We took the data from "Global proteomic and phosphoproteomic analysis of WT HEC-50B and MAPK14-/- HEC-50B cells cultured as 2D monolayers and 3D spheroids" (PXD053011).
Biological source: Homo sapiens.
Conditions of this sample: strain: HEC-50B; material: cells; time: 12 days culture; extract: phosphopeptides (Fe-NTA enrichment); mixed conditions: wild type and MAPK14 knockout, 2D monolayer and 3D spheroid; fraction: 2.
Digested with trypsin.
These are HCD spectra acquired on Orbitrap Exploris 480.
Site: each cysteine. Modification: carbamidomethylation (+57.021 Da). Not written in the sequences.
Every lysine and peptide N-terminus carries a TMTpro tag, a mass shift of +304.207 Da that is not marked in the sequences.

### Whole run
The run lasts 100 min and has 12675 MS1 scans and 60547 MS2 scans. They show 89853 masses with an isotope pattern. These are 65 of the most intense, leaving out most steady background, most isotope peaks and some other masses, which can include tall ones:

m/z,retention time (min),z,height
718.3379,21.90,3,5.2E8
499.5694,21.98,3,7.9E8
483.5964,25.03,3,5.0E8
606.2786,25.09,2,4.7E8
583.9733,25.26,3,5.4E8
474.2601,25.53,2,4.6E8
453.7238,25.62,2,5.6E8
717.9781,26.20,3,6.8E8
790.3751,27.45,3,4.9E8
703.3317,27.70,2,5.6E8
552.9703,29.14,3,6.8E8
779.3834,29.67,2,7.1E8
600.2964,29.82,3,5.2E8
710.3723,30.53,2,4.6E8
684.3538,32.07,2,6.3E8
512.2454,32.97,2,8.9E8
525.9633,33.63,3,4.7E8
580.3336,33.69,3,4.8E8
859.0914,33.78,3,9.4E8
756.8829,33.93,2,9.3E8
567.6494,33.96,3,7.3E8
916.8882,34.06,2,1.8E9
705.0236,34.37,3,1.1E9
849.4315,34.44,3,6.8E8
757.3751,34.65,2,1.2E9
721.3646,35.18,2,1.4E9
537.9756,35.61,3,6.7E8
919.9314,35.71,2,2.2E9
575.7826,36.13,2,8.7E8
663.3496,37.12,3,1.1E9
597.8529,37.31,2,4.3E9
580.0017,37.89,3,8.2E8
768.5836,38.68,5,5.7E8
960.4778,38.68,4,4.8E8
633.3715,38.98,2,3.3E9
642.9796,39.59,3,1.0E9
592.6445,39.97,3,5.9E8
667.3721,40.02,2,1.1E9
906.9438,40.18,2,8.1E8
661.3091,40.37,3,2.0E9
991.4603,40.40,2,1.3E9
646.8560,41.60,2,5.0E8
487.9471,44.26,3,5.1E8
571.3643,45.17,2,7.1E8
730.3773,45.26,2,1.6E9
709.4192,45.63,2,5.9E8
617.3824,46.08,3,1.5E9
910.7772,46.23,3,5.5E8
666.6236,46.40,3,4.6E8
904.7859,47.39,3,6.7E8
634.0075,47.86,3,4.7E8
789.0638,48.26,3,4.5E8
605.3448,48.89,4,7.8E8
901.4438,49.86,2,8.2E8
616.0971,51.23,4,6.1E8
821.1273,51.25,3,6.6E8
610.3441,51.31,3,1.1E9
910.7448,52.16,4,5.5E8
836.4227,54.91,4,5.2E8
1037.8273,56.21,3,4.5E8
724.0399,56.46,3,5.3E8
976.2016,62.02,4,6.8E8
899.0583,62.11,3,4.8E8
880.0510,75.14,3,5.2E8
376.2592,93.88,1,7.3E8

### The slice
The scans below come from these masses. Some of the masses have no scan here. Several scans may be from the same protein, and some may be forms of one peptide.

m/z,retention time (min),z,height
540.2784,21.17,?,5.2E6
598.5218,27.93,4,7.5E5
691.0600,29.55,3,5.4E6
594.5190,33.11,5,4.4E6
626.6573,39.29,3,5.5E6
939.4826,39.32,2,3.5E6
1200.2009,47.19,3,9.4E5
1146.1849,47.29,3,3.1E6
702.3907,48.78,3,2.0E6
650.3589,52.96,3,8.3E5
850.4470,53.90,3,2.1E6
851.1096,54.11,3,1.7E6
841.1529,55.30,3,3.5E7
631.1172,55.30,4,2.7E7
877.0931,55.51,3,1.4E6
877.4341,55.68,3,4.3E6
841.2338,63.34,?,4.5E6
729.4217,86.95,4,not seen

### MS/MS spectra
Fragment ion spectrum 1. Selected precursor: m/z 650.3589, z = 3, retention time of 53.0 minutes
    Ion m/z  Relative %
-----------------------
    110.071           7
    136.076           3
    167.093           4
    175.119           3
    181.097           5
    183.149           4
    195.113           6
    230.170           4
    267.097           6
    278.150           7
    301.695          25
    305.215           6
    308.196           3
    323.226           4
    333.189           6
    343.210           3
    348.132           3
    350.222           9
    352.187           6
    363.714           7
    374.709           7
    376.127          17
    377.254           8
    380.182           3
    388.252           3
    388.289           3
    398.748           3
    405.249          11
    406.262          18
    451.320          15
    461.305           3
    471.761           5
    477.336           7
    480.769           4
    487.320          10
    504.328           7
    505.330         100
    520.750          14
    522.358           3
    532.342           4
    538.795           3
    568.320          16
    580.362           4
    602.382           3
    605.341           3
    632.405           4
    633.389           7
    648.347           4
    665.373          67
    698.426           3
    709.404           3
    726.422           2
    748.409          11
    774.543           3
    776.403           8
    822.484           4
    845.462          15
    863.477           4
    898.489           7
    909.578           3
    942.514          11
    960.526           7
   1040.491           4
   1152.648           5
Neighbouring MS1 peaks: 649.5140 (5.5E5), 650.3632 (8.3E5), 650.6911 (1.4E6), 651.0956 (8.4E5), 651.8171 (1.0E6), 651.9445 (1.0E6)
Matched peaks: 175.119 = y1 | 343.210 = y3 | 568.320 = y5 | 665.373 = y6 | 333.189 = y6(2+) | 1040.491 = y9 | 520.750 = y9(2+) | 406.262 = b1 | 505.330 = b2 | 602.382 = b3 | 909.578 = b6 | 648.347 = y6-NH3 | 748.409 = y7-H3PO4 | 374.709 = y7-H3PO4(2+) | 845.462 = y8-H3PO4 | 942.514 = y9-H3PO4 | 471.761 = y9-H3PO4(2+) | 1152.648 = y11-H3PO4 | 487.320 = b2-H2O | 477.336 = a2 | 195.113 = int. PP | 308.196 = int. PPL | 376.127 = int. PPT(ph) | 405.249 = int. PPPL | 305.215 = whole tag
Rank 1: TVPPPLPPT(ph)PPQPAR
Reliability: 99%
From: SH3 domain-binding protein 1 (SH3BP1, Q9Y3L3)

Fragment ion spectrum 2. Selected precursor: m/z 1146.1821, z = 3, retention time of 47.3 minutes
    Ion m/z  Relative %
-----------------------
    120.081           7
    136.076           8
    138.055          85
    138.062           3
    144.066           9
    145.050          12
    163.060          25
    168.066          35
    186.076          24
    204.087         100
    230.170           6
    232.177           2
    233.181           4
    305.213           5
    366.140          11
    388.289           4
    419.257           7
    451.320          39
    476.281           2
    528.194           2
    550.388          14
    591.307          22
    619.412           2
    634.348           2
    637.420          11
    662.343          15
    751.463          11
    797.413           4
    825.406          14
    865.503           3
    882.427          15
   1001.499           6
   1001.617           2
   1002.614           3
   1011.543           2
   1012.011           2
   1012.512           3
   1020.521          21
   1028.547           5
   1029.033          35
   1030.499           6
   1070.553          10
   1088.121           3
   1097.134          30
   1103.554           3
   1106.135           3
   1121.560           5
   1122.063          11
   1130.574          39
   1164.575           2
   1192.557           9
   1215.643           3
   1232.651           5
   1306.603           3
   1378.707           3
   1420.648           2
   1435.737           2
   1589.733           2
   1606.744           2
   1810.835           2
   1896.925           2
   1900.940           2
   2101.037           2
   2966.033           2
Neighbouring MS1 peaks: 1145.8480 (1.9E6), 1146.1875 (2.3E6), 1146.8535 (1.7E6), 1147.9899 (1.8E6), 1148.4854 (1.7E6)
Matched peaks: 451.320 = y1 | 550.388 = y2 | 637.420 = y3 | 751.463 = y4 | 865.503 = y5 | 1232.651 = y8 | 419.257 = b1 | 476.281 = b2 | 591.307 = b3 | 662.343 = b4 | 825.406 = b5 | 882.427 = b6 | 1192.557 = b8 | 1306.603 = b9 | 1420.648 = b10 | 1606.744 = b12 | 619.412 = y3-H2O | 1011.543 = y6-NH3 | 1215.643 = y8-NH3 | 1378.707 = y9-NH3 | 634.348 = a4 | 797.413 = a5 | 138.055 = ox HexNAc fragment | 144.066 = ox HexNAc fragment | 168.066 = ox HexNAc-2H2O | 186.076 = ox HexNAc-H2O | 204.087 = ox HexNAc | 366.140 = ox HexHexNAc | 528.194 = ox Hex2HexNAc | 1029.033 = Y0(2+) | 1130.574 = Y1(2+) | 120.081 = F immonium | 136.076 = Y immonium | 305.213 = whole tag
Rank 1: NGDAYGFYN(HexNAc2Hex6)NSVK isolated at M+1
Reliability: 90%
From: Phospholipase B-like 1 (PLBD1, Q6P4A8)

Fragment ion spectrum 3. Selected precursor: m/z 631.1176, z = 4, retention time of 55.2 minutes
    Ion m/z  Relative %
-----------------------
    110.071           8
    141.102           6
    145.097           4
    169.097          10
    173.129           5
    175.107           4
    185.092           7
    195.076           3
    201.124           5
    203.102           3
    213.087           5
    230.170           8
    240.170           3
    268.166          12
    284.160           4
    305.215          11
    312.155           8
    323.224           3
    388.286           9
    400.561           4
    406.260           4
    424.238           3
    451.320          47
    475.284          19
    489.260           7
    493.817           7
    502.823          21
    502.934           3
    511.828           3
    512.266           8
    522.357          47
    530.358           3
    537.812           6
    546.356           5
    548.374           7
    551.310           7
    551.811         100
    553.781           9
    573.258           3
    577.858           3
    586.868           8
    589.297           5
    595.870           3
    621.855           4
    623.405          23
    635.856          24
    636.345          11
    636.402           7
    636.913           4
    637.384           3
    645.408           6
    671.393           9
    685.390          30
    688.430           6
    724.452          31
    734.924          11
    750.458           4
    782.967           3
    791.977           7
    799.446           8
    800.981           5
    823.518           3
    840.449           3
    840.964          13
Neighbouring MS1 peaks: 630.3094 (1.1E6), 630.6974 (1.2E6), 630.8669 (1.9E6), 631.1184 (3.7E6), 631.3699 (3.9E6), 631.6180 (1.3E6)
Matched peaks: 451.320 = y1 | 522.357 = y2 | 623.405 = y3 | 724.452 = y4 | 823.518 = y5 | 406.260 = b1 | 573.258 = b2 | 551.811 = b4(2+) | 635.856 = b6(2+) | 685.390 = b7(2+) | 734.924 = b8(2+) | 799.446 = b9(2+) | 475.284 = b2-H3PO4 | 502.823 = b4-H3PO4(2+) | 586.868 = b6-H3PO4(2+) | 636.402 = b7-H3PO4(2+) | 750.458 = b9-H3PO4(2+) | 800.981 = b10-H3PO4(2+) | 840.964 = b10-H2O(2+) | 141.102 = int. PA-CO | 169.097 = int. PA | 173.129 = int. TV-CO | 175.107 = int. TT-CO | 185.092 = int. TT-H2O | 201.124 = int. TV | 203.102 = int. TT | 268.166 = int. PAV | 530.358 = int. PK | 305.215 = whole tag
Rank 1: TS(ph)PKPAVVETVTTAK
Reliability: 95%
From: Methionine--tRNA ligase, cytoplasmic (MARS1, P56192)

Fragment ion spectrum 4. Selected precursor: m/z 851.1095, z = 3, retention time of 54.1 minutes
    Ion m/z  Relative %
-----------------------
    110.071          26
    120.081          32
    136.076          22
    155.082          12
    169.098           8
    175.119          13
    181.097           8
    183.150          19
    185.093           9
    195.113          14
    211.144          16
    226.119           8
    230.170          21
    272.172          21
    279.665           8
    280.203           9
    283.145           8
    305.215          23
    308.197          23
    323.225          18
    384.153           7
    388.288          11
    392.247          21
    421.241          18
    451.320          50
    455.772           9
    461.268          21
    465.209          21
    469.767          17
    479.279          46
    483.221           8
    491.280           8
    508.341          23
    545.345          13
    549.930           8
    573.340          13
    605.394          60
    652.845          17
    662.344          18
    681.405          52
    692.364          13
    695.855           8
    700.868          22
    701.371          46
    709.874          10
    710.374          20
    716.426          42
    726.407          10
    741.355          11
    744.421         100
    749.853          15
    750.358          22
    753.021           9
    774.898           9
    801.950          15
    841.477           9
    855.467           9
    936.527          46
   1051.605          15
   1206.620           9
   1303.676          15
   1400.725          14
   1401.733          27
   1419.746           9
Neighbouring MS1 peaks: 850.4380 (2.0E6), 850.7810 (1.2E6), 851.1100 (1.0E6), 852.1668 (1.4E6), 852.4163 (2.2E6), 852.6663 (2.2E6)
Matched peaks: 175.119 = y1 | 272.172 = y2 | 681.405 = y6 | 936.527 = y9 | 749.853 = y15(2+) | 392.247 = b1 | 479.279 = b2 | 744.421 = b5 | 841.477 = b6 | 1051.605 = b8 | 1206.620 = y13-H3PO4 | 1303.676 = y14-H3PO4 | 1400.725 = y15-H3PO4 | 700.868 = y15-H3PO4(2+) | 461.268 = b2-H2O | 726.407 = b5-H2O | 716.426 = a5 | 308.197 = int. PPL | 573.340 = int. PPAPPL | 305.215 = whole tag | 701.371 = y15-H3PO4(2+)+i | 750.358 = y15(2+)+i | 1401.733 = y15-H3PO4+i
Rank 1: SSPPAPPLPPGSGS(ph)PGTPQALPR isolated at M+2
Reliability: 90%
Alternatives: SSPPAPPLPPGS(ph)GSPGTPQALPR isolated at M+2, probability 10%
Localization is not certain.
From: SH3 domain-binding protein 1 (SH3BP1, Q9Y3L3)

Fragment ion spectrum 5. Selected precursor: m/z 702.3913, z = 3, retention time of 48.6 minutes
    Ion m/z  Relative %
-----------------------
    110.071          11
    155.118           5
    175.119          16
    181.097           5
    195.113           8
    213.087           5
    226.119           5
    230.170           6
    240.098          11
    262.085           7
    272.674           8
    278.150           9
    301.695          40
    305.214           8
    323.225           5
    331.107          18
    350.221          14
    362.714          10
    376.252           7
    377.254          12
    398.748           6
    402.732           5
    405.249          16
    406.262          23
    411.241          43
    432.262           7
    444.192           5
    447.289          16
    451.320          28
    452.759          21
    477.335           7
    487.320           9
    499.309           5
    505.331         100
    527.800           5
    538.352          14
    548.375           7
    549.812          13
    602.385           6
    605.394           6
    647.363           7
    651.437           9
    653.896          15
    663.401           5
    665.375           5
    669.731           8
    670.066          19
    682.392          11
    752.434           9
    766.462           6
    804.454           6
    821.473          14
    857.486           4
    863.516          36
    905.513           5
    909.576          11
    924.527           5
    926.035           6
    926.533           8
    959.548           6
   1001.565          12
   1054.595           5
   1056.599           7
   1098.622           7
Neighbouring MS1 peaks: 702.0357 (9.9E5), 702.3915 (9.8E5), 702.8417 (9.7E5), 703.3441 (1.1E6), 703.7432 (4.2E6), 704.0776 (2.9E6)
Relative to scan 1, the neutral mass is about 156.10 Da heavier. Recurring here: scan 1's b1, b2, b3, b6 and y1. Moved by the same mass, divided by the ion's charge: scan 1's y3 to 499.309 (y4 here), y6 to 821.473 (y7 here), y6(2+) to 411.241 (y7(2+) here).
Matched peaks: 175.119 = y1 | 499.309 = y4 | 362.714 = y6(2+) | 821.473 = y7 | 411.241 = y7(2+) | 406.262 = b1 | 505.331 = b2 | 602.385 = b3 | 909.576 = b6 | 804.454 = y7-NH3 | 402.732 = y7-NH3(2+) | 452.759 = y8-H3PO4(2+) | 1001.565 = y9-H3PO4 | 1098.622 = y10-H3PO4 | 549.812 = y10-H3PO4(2+) | 487.320 = b2-H2O | 477.335 = a2 | 669.731 = p-H3PO4(3+) | 195.113 = int. PP | 226.119 = int. PQ | 405.249 = int. PPPL | 647.363 = int. PPQPAR | 305.214 = whole tag | 670.066 = p-H3PO4(3+)+i
Rank 1: TVPPPLPPT(ph)PPQPARR
Reliability: 99%
From: SH3 domain-binding protein 1 (SH3BP1, Q9Y3L3)

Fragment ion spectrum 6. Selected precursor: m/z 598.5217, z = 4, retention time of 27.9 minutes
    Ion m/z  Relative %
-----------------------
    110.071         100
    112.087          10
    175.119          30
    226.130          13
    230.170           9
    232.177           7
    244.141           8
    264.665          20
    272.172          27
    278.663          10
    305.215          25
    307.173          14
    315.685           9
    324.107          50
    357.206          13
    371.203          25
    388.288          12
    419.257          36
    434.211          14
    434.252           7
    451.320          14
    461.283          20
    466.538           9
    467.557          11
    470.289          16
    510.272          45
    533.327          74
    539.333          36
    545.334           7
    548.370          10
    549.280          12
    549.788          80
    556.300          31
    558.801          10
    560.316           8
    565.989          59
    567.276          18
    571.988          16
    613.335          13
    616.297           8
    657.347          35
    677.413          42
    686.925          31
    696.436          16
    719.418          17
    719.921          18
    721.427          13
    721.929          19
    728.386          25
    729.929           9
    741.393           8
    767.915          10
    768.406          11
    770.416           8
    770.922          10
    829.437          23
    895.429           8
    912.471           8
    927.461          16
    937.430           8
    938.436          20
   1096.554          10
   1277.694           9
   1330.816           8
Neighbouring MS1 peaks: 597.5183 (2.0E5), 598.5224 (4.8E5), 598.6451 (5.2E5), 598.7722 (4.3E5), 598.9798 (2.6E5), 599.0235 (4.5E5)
Matched peaks: 175.119 = y1 | 272.172 = y2 | 556.300 = y4 | 657.347 = y5 | 728.386 = y6 | 829.437 = y7 | 419.257 = b1 | 278.663 = b2(2+) | 613.335 = b3 | 307.173 = b3(2+) | 741.393 = b4 | 371.203 = b4(2+) | 927.461 = b6 | 912.471 = y8-CH4SO | 1096.554 = y10-CH4SO | 567.276 = b8-H3PO4(2+) | 110.071 = H immonium | 112.087 = R-NH3 immonium | 305.215 = whole tag
Rank 1: NHGQADHS(ph)PSM(ox)TATHFPR
Reliability: 98%
From: SH3 domain-binding protein 1 (SH3BP1, Q9Y3L3) (or a close relative)

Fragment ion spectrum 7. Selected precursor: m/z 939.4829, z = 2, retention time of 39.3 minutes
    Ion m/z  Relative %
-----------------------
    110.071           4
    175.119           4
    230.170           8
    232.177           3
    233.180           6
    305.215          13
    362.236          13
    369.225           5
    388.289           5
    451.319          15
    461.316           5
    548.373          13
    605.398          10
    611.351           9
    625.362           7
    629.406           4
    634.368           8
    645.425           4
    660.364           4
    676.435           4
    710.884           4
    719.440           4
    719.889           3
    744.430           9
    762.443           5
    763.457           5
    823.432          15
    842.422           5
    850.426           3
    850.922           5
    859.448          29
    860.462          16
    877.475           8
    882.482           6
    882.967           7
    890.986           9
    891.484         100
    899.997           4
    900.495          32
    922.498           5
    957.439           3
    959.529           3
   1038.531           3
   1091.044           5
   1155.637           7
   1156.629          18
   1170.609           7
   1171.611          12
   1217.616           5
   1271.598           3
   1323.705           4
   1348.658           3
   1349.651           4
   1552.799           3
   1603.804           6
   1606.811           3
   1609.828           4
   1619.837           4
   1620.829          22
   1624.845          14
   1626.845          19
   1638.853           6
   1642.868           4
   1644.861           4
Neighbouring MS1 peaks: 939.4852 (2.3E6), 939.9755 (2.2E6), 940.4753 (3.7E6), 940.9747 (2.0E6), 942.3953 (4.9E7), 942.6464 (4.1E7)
Matched peaks: 175.119 = y1 | 369.225 = y3 | 634.368 = y6 | 1155.637 = y12 | 362.236 = b1 | 1606.811 = b14 | 625.362 = b4-H3PO4 | 305.215 = whole tag
Rank 1: GPPS(ph)PGPAAQPPAPPR
Reliability: 90%
From: Selenoprotein N (SELENON, Q9NZV5)

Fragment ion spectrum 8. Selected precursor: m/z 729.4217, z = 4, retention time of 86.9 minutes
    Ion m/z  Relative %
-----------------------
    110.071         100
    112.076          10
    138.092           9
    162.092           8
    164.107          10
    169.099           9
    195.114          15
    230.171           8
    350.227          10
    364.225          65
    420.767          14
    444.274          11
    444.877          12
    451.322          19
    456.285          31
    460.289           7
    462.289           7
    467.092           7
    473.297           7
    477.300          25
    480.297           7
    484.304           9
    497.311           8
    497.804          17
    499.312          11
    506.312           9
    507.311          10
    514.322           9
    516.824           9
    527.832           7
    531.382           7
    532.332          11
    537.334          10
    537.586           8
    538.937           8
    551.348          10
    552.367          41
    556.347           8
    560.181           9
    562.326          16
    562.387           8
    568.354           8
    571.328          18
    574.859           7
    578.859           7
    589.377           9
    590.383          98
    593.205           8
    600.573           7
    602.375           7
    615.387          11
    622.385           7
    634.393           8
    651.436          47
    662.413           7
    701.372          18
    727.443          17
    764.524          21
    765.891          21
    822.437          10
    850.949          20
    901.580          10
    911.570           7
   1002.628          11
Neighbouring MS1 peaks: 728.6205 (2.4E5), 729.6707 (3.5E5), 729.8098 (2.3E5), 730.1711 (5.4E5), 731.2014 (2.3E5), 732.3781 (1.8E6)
Matched peaks: 451.322 = y1 | 552.367 = y2 | 651.436 = y3 | 764.524 = y4 | 901.580 = y5 | 1002.628 = y6 | 551.348 = y7(2+) | 477.300 = b2 | 590.383 = b3 | 727.443 = b4 | 364.225 = b4(2+) | 420.767 = b5(2+) | 911.570 = b6 | 456.285 = b6(2+) | 571.328 = b8(2+) | 701.372 = b10(2+) | 765.891 = b11(2+) | 822.437 = b12(2+) | 850.949 = b13(2+) | 497.804 = b7-H2O(2+) | 562.326 = b8-H2O(2+) | 562.387 = a3 | 110.071 = H immonium
Rank 1: TALHLATEMEELGLVTHLVTK
Reliability: 99%
From: Nuclear factor NF-kappa-B p100 subunit (NFKB2, Q00653)

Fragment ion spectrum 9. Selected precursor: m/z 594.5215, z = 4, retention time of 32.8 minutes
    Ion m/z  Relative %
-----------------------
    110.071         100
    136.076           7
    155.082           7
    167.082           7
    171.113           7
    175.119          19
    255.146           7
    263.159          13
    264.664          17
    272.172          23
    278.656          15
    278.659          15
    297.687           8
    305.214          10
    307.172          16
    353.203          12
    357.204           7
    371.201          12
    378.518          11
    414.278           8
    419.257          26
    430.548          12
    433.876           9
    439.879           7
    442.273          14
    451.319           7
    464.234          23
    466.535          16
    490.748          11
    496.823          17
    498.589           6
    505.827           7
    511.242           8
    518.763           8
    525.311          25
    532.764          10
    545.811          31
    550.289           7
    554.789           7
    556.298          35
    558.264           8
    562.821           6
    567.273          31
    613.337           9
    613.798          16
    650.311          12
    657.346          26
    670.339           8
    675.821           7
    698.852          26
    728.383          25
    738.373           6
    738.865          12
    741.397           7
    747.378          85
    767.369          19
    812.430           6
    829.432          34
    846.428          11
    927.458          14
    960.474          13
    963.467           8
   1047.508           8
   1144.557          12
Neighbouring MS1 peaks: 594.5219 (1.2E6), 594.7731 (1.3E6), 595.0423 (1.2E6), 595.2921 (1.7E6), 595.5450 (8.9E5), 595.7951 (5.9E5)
Compared with scan 6, this peptide measures about 16.00 Da lighter. Recurring here: that scan's b4(2+), b6, y1, y2, y4, y5, y6 and y7.
Matched peaks: 175.119 = y1 | 272.172 = y2 | 556.298 = y4 | 278.656 = y4(2+) | 657.346 = y5 | 728.383 = y6 | 829.432 = y7 | 960.474 = y8 | 1047.508 = y9 | 1144.557 = y10 | 419.257 = b1 | 278.659 = b2(2+) | 613.337 = b3 | 307.172 = b3(2+) | 741.397 = b4 | 371.201 = b4(2+) | 812.430 = b5 | 927.458 = b6 | 464.234 = b6(2+) | 532.764 = b7(2+) | 255.146 = y2-NH3 | 675.821 = y12-H3PO4(2+) | 567.273 = b8-H3PO4(2+) | 110.071 = H immonium | 305.214 = whole tag
Rank 1: NHGQADHS(ph)PSMTATHFPR
Reliability: 99%
From: SH3 domain-binding protein 1 (SH3BP1, Q9Y3L3) (or a close relative)

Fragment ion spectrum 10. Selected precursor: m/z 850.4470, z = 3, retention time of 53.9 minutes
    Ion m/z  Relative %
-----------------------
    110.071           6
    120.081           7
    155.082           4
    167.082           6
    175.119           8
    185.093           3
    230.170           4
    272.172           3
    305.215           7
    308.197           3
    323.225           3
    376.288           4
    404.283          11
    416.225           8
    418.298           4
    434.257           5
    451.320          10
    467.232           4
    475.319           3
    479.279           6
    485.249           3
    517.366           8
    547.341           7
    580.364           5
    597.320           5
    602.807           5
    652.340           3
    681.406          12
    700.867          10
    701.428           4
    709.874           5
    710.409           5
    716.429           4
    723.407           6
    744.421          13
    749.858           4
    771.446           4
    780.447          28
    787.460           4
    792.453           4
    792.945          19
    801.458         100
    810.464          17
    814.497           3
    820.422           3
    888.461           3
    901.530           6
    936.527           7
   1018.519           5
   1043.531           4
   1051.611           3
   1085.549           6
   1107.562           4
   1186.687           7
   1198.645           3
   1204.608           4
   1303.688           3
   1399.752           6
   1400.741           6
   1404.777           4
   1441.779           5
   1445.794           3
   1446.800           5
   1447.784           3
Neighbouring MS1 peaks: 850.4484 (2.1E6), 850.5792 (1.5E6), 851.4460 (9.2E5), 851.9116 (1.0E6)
Matched peaks: 175.119 = y1 | 272.172 = y2 | 681.406 = y6 | 936.527 = y9 | 749.858 = y15(2+) | 479.279 = b2 | 744.421 = b5 | 1051.611 = b8 | 1446.800 = b13 | 1303.688 = y14-H3PO4 | 652.340 = y14-H3PO4(2+) | 1400.741 = y15-H3PO4 | 700.867 = y15-H3PO4(2+) | 716.429 = a5 | 305.215 = whole tag
Rank 1: SSPPAPPLPPGSGS(ph)PGTPQALPR
Reliability: 80%
Alternatives: SSPPAPPLPPGS(ph)GSPGTPQALPR, probability 5%
Localization is not certain.
From: SH3 domain-binding protein 1 (SH3BP1, Q9Y3L3)

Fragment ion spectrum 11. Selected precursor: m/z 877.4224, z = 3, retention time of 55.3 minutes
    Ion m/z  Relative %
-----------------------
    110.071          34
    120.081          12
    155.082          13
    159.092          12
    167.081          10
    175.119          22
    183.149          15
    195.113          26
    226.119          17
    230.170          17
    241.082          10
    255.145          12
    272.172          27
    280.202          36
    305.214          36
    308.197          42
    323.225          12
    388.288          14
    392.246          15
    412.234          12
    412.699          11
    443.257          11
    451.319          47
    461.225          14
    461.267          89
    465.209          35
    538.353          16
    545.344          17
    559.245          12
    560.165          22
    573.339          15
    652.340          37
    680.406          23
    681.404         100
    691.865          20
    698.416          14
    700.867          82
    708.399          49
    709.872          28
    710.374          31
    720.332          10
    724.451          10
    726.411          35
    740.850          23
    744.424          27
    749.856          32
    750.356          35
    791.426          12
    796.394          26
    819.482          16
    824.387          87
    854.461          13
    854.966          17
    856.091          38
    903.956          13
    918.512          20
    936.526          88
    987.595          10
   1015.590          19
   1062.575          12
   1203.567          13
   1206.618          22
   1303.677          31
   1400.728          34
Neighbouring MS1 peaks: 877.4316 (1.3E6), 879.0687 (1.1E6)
Matched peaks: 175.119 = y1 | 272.172 = y2 | 681.404 = y6 | 936.526 = y9 | 749.856 = y15(2+) | 392.246 = b1 | 559.245 = b2 | 824.387 = b5 | 255.145 = y2-NH3 | 918.512 = y9-H2O | 1062.575 = y11-H3PO4 | 1206.618 = y13-H3PO4 | 1303.677 = y14-H3PO4 | 652.340 = y14-H3PO4(2+) | 1400.728 = y15-H3PO4 | 700.867 = y15-H3PO4(2+) | 740.850 = y15-H2O(2+) | 854.461 = y18-H3PO4(2+) | 461.267 = b2-H3PO4 | 726.411 = b5-H3PO4 | 796.394 = a5 | 155.082 = int. PG | 195.113 = int. PP | 226.119 = int. PQ | 308.197 = int. PPL | 573.339 = int. PPAPPL | 305.214 = whole tag | 750.356 = y15(2+)+i | 854.966 = y18-H3PO4(2+)+i
Rank 1: SS(ph)PPAPPLPPGSGS(ph)PGTPQALPR isolated at M+1
Reliability: 85%
From: SH3 domain-binding protein 1 (SH3BP1, Q9Y3L3)

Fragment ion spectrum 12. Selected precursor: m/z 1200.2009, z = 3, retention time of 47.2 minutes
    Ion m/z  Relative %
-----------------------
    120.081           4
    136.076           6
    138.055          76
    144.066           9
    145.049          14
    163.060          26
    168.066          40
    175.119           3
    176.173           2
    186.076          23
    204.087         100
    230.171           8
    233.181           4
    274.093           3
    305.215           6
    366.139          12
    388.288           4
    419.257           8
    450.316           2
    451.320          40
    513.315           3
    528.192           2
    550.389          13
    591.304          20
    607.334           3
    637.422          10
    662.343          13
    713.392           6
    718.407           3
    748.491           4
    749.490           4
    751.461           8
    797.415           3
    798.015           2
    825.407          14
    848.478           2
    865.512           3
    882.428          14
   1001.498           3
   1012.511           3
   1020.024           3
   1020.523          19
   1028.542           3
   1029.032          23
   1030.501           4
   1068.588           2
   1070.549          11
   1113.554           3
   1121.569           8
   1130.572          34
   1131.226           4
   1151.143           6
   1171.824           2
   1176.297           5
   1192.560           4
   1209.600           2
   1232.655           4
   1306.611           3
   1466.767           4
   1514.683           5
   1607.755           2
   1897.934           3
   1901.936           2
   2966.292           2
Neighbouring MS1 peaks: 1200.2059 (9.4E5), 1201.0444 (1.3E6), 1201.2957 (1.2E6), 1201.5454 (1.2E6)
Matched peaks: 451.320 = y1 | 550.389 = y2 | 637.422 = y3 | 751.461 = y4 | 865.512 = y5 | 1232.655 = y8 | 1466.767 = y10 | 419.257 = b1 | 591.304 = b3 | 662.343 = b4 | 825.407 = b5 | 882.428 = b6 | 1192.560 = b8 | 1306.611 = b9 | 848.478 = y5-NH3 | 797.415 = a5 | 138.055 = ox HexNAc fragment | 144.066 = ox HexNAc fragment | 168.066 = ox HexNAc-2H2O | 186.076 = ox HexNAc-H2O | 204.087 = ox HexNAc | 366.139 = ox HexHexNAc | 528.192 = ox Hex2HexNAc | 1029.032 = Y0(2+) | 1130.572 = Y1(2+) | 120.081 = F immonium | 136.076 = Y immonium | 305.215 = whole tag
Rank 1: NGDAYGFYN(HexNAc2Hex7)NSVK isolated at M+1
Reliability: 90%
From: Phospholipase B-like 1 (PLBD1, Q6P4A8)

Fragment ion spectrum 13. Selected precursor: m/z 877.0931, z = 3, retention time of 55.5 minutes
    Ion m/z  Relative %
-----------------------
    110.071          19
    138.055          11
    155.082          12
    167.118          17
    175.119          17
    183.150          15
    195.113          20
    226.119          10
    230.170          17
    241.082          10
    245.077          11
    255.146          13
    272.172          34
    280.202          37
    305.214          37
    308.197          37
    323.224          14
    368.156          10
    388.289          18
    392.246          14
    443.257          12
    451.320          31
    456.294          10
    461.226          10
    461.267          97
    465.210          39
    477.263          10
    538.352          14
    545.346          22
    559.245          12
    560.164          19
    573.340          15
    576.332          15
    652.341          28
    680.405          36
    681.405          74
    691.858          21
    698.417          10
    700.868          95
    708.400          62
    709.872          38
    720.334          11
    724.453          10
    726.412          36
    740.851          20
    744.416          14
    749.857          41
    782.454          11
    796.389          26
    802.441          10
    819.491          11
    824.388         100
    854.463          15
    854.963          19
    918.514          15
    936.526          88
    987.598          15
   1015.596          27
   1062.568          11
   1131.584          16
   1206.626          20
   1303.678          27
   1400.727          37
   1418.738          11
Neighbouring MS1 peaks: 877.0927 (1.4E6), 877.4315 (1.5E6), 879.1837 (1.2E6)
Matched peaks: 175.119 = y1 | 272.172 = y2 | 456.294 = y4 | 681.405 = y6 | 782.454 = y7 | 936.526 = y9 | 749.857 = y15(2+) | 392.246 = b1 | 559.245 = b2 | 824.388 = b5 | 1131.584 = b8 | 255.146 = y2-NH3 | 918.514 = y9-H2O | 1062.568 = y11-H3PO4 | 1206.626 = y13-H3PO4 | 1303.678 = y14-H3PO4 | 652.341 = y14-H3PO4(2+) | 1400.727 = y15-H3PO4 | 700.868 = y15-H3PO4(2+) | 740.851 = y15-H2O(2+) | 854.463 = y18-H3PO4(2+) | 461.267 = b2-H3PO4 | 726.412 = b5-H3PO4 | 796.389 = a5 | 155.082 = int. PG | 167.118 = int. PP-CO | 195.113 = int. PP | 226.119 = int. PQ | 308.197 = int. PPL | 573.340 = int. PPAPPL | 305.214 = whole tag | 854.963 = y18-H3PO4(2+)+i
Rank 1: SS(ph)PPAPPLPPGSGS(ph)PGTPQALPR
Reliability: 95%
From: SH3 domain-binding protein 1 (SH3BP1, Q9Y3L3)

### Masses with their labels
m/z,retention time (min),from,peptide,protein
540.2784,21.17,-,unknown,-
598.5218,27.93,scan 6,NHGQADHS(ph)PSM(ox)TATHFPR,SH3BP1 (or a close relative)
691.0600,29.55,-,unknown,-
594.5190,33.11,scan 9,NHGQADHS(ph)PSMTATHFPR,SH3BP1 (or a close relative)
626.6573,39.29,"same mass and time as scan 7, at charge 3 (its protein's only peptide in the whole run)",GPPS(ph)PGPAAQPPAPPR,SELENON (rests on one peptide)
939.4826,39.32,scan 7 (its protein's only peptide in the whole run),GPPS(ph)PGPAAQPPAPPR,SELENON (rests on one peptide)
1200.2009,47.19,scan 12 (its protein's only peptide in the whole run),NGDAYGFYN(HexNAc2Hex7)NSVK isolated at M+1,PLBD1 (rests on one peptide)
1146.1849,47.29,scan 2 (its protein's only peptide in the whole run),NGDAYGFYN(HexNAc2Hex6)NSVK isolated at M+1,PLBD1 (rests on one peptide)
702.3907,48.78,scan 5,TVPPPLPPT(ph)PPQPARR,SH3BP1
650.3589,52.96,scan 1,TVPPPLPPT(ph)PPQPAR,SH3BP1
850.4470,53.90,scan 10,SSPPAPPLPPGSGS(ph)PGTPQALPR (site uncertain),SH3BP1
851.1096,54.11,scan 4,SSPPAPPLPPGSGS(ph)PGTPQALPR isolated at M+2 (site uncertain),SH3BP1
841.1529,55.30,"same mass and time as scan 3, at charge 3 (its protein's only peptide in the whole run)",TS(ph)PKPAVVETVTTAK,MARS1 (rests on one peptide)
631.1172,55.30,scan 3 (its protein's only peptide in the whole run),TS(ph)PKPAVVETVTTAK,MARS1 (rests on one peptide)
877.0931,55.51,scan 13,SS(ph)PPAPPLPPGSGS(ph)PGTPQALPR,SH3BP1
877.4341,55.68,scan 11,SS(ph)PPAPPLPPGSGS(ph)PGTPQALPR isolated at M+1,SH3BP1
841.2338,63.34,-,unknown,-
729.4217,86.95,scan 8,TALHLATEMEELGLVTHLVTK,NFKB2

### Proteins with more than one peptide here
- Scans 1, 4, 5, 6, 9, 10, 11 and 13: 4 peptides of SH3 domain-binding protein 1 (SH3BP1, Q9Y3L3). These scans cover residues 255-272, 585-607 and 618-633 of its 701 residues. 1 of the peptides could also come from a close relative.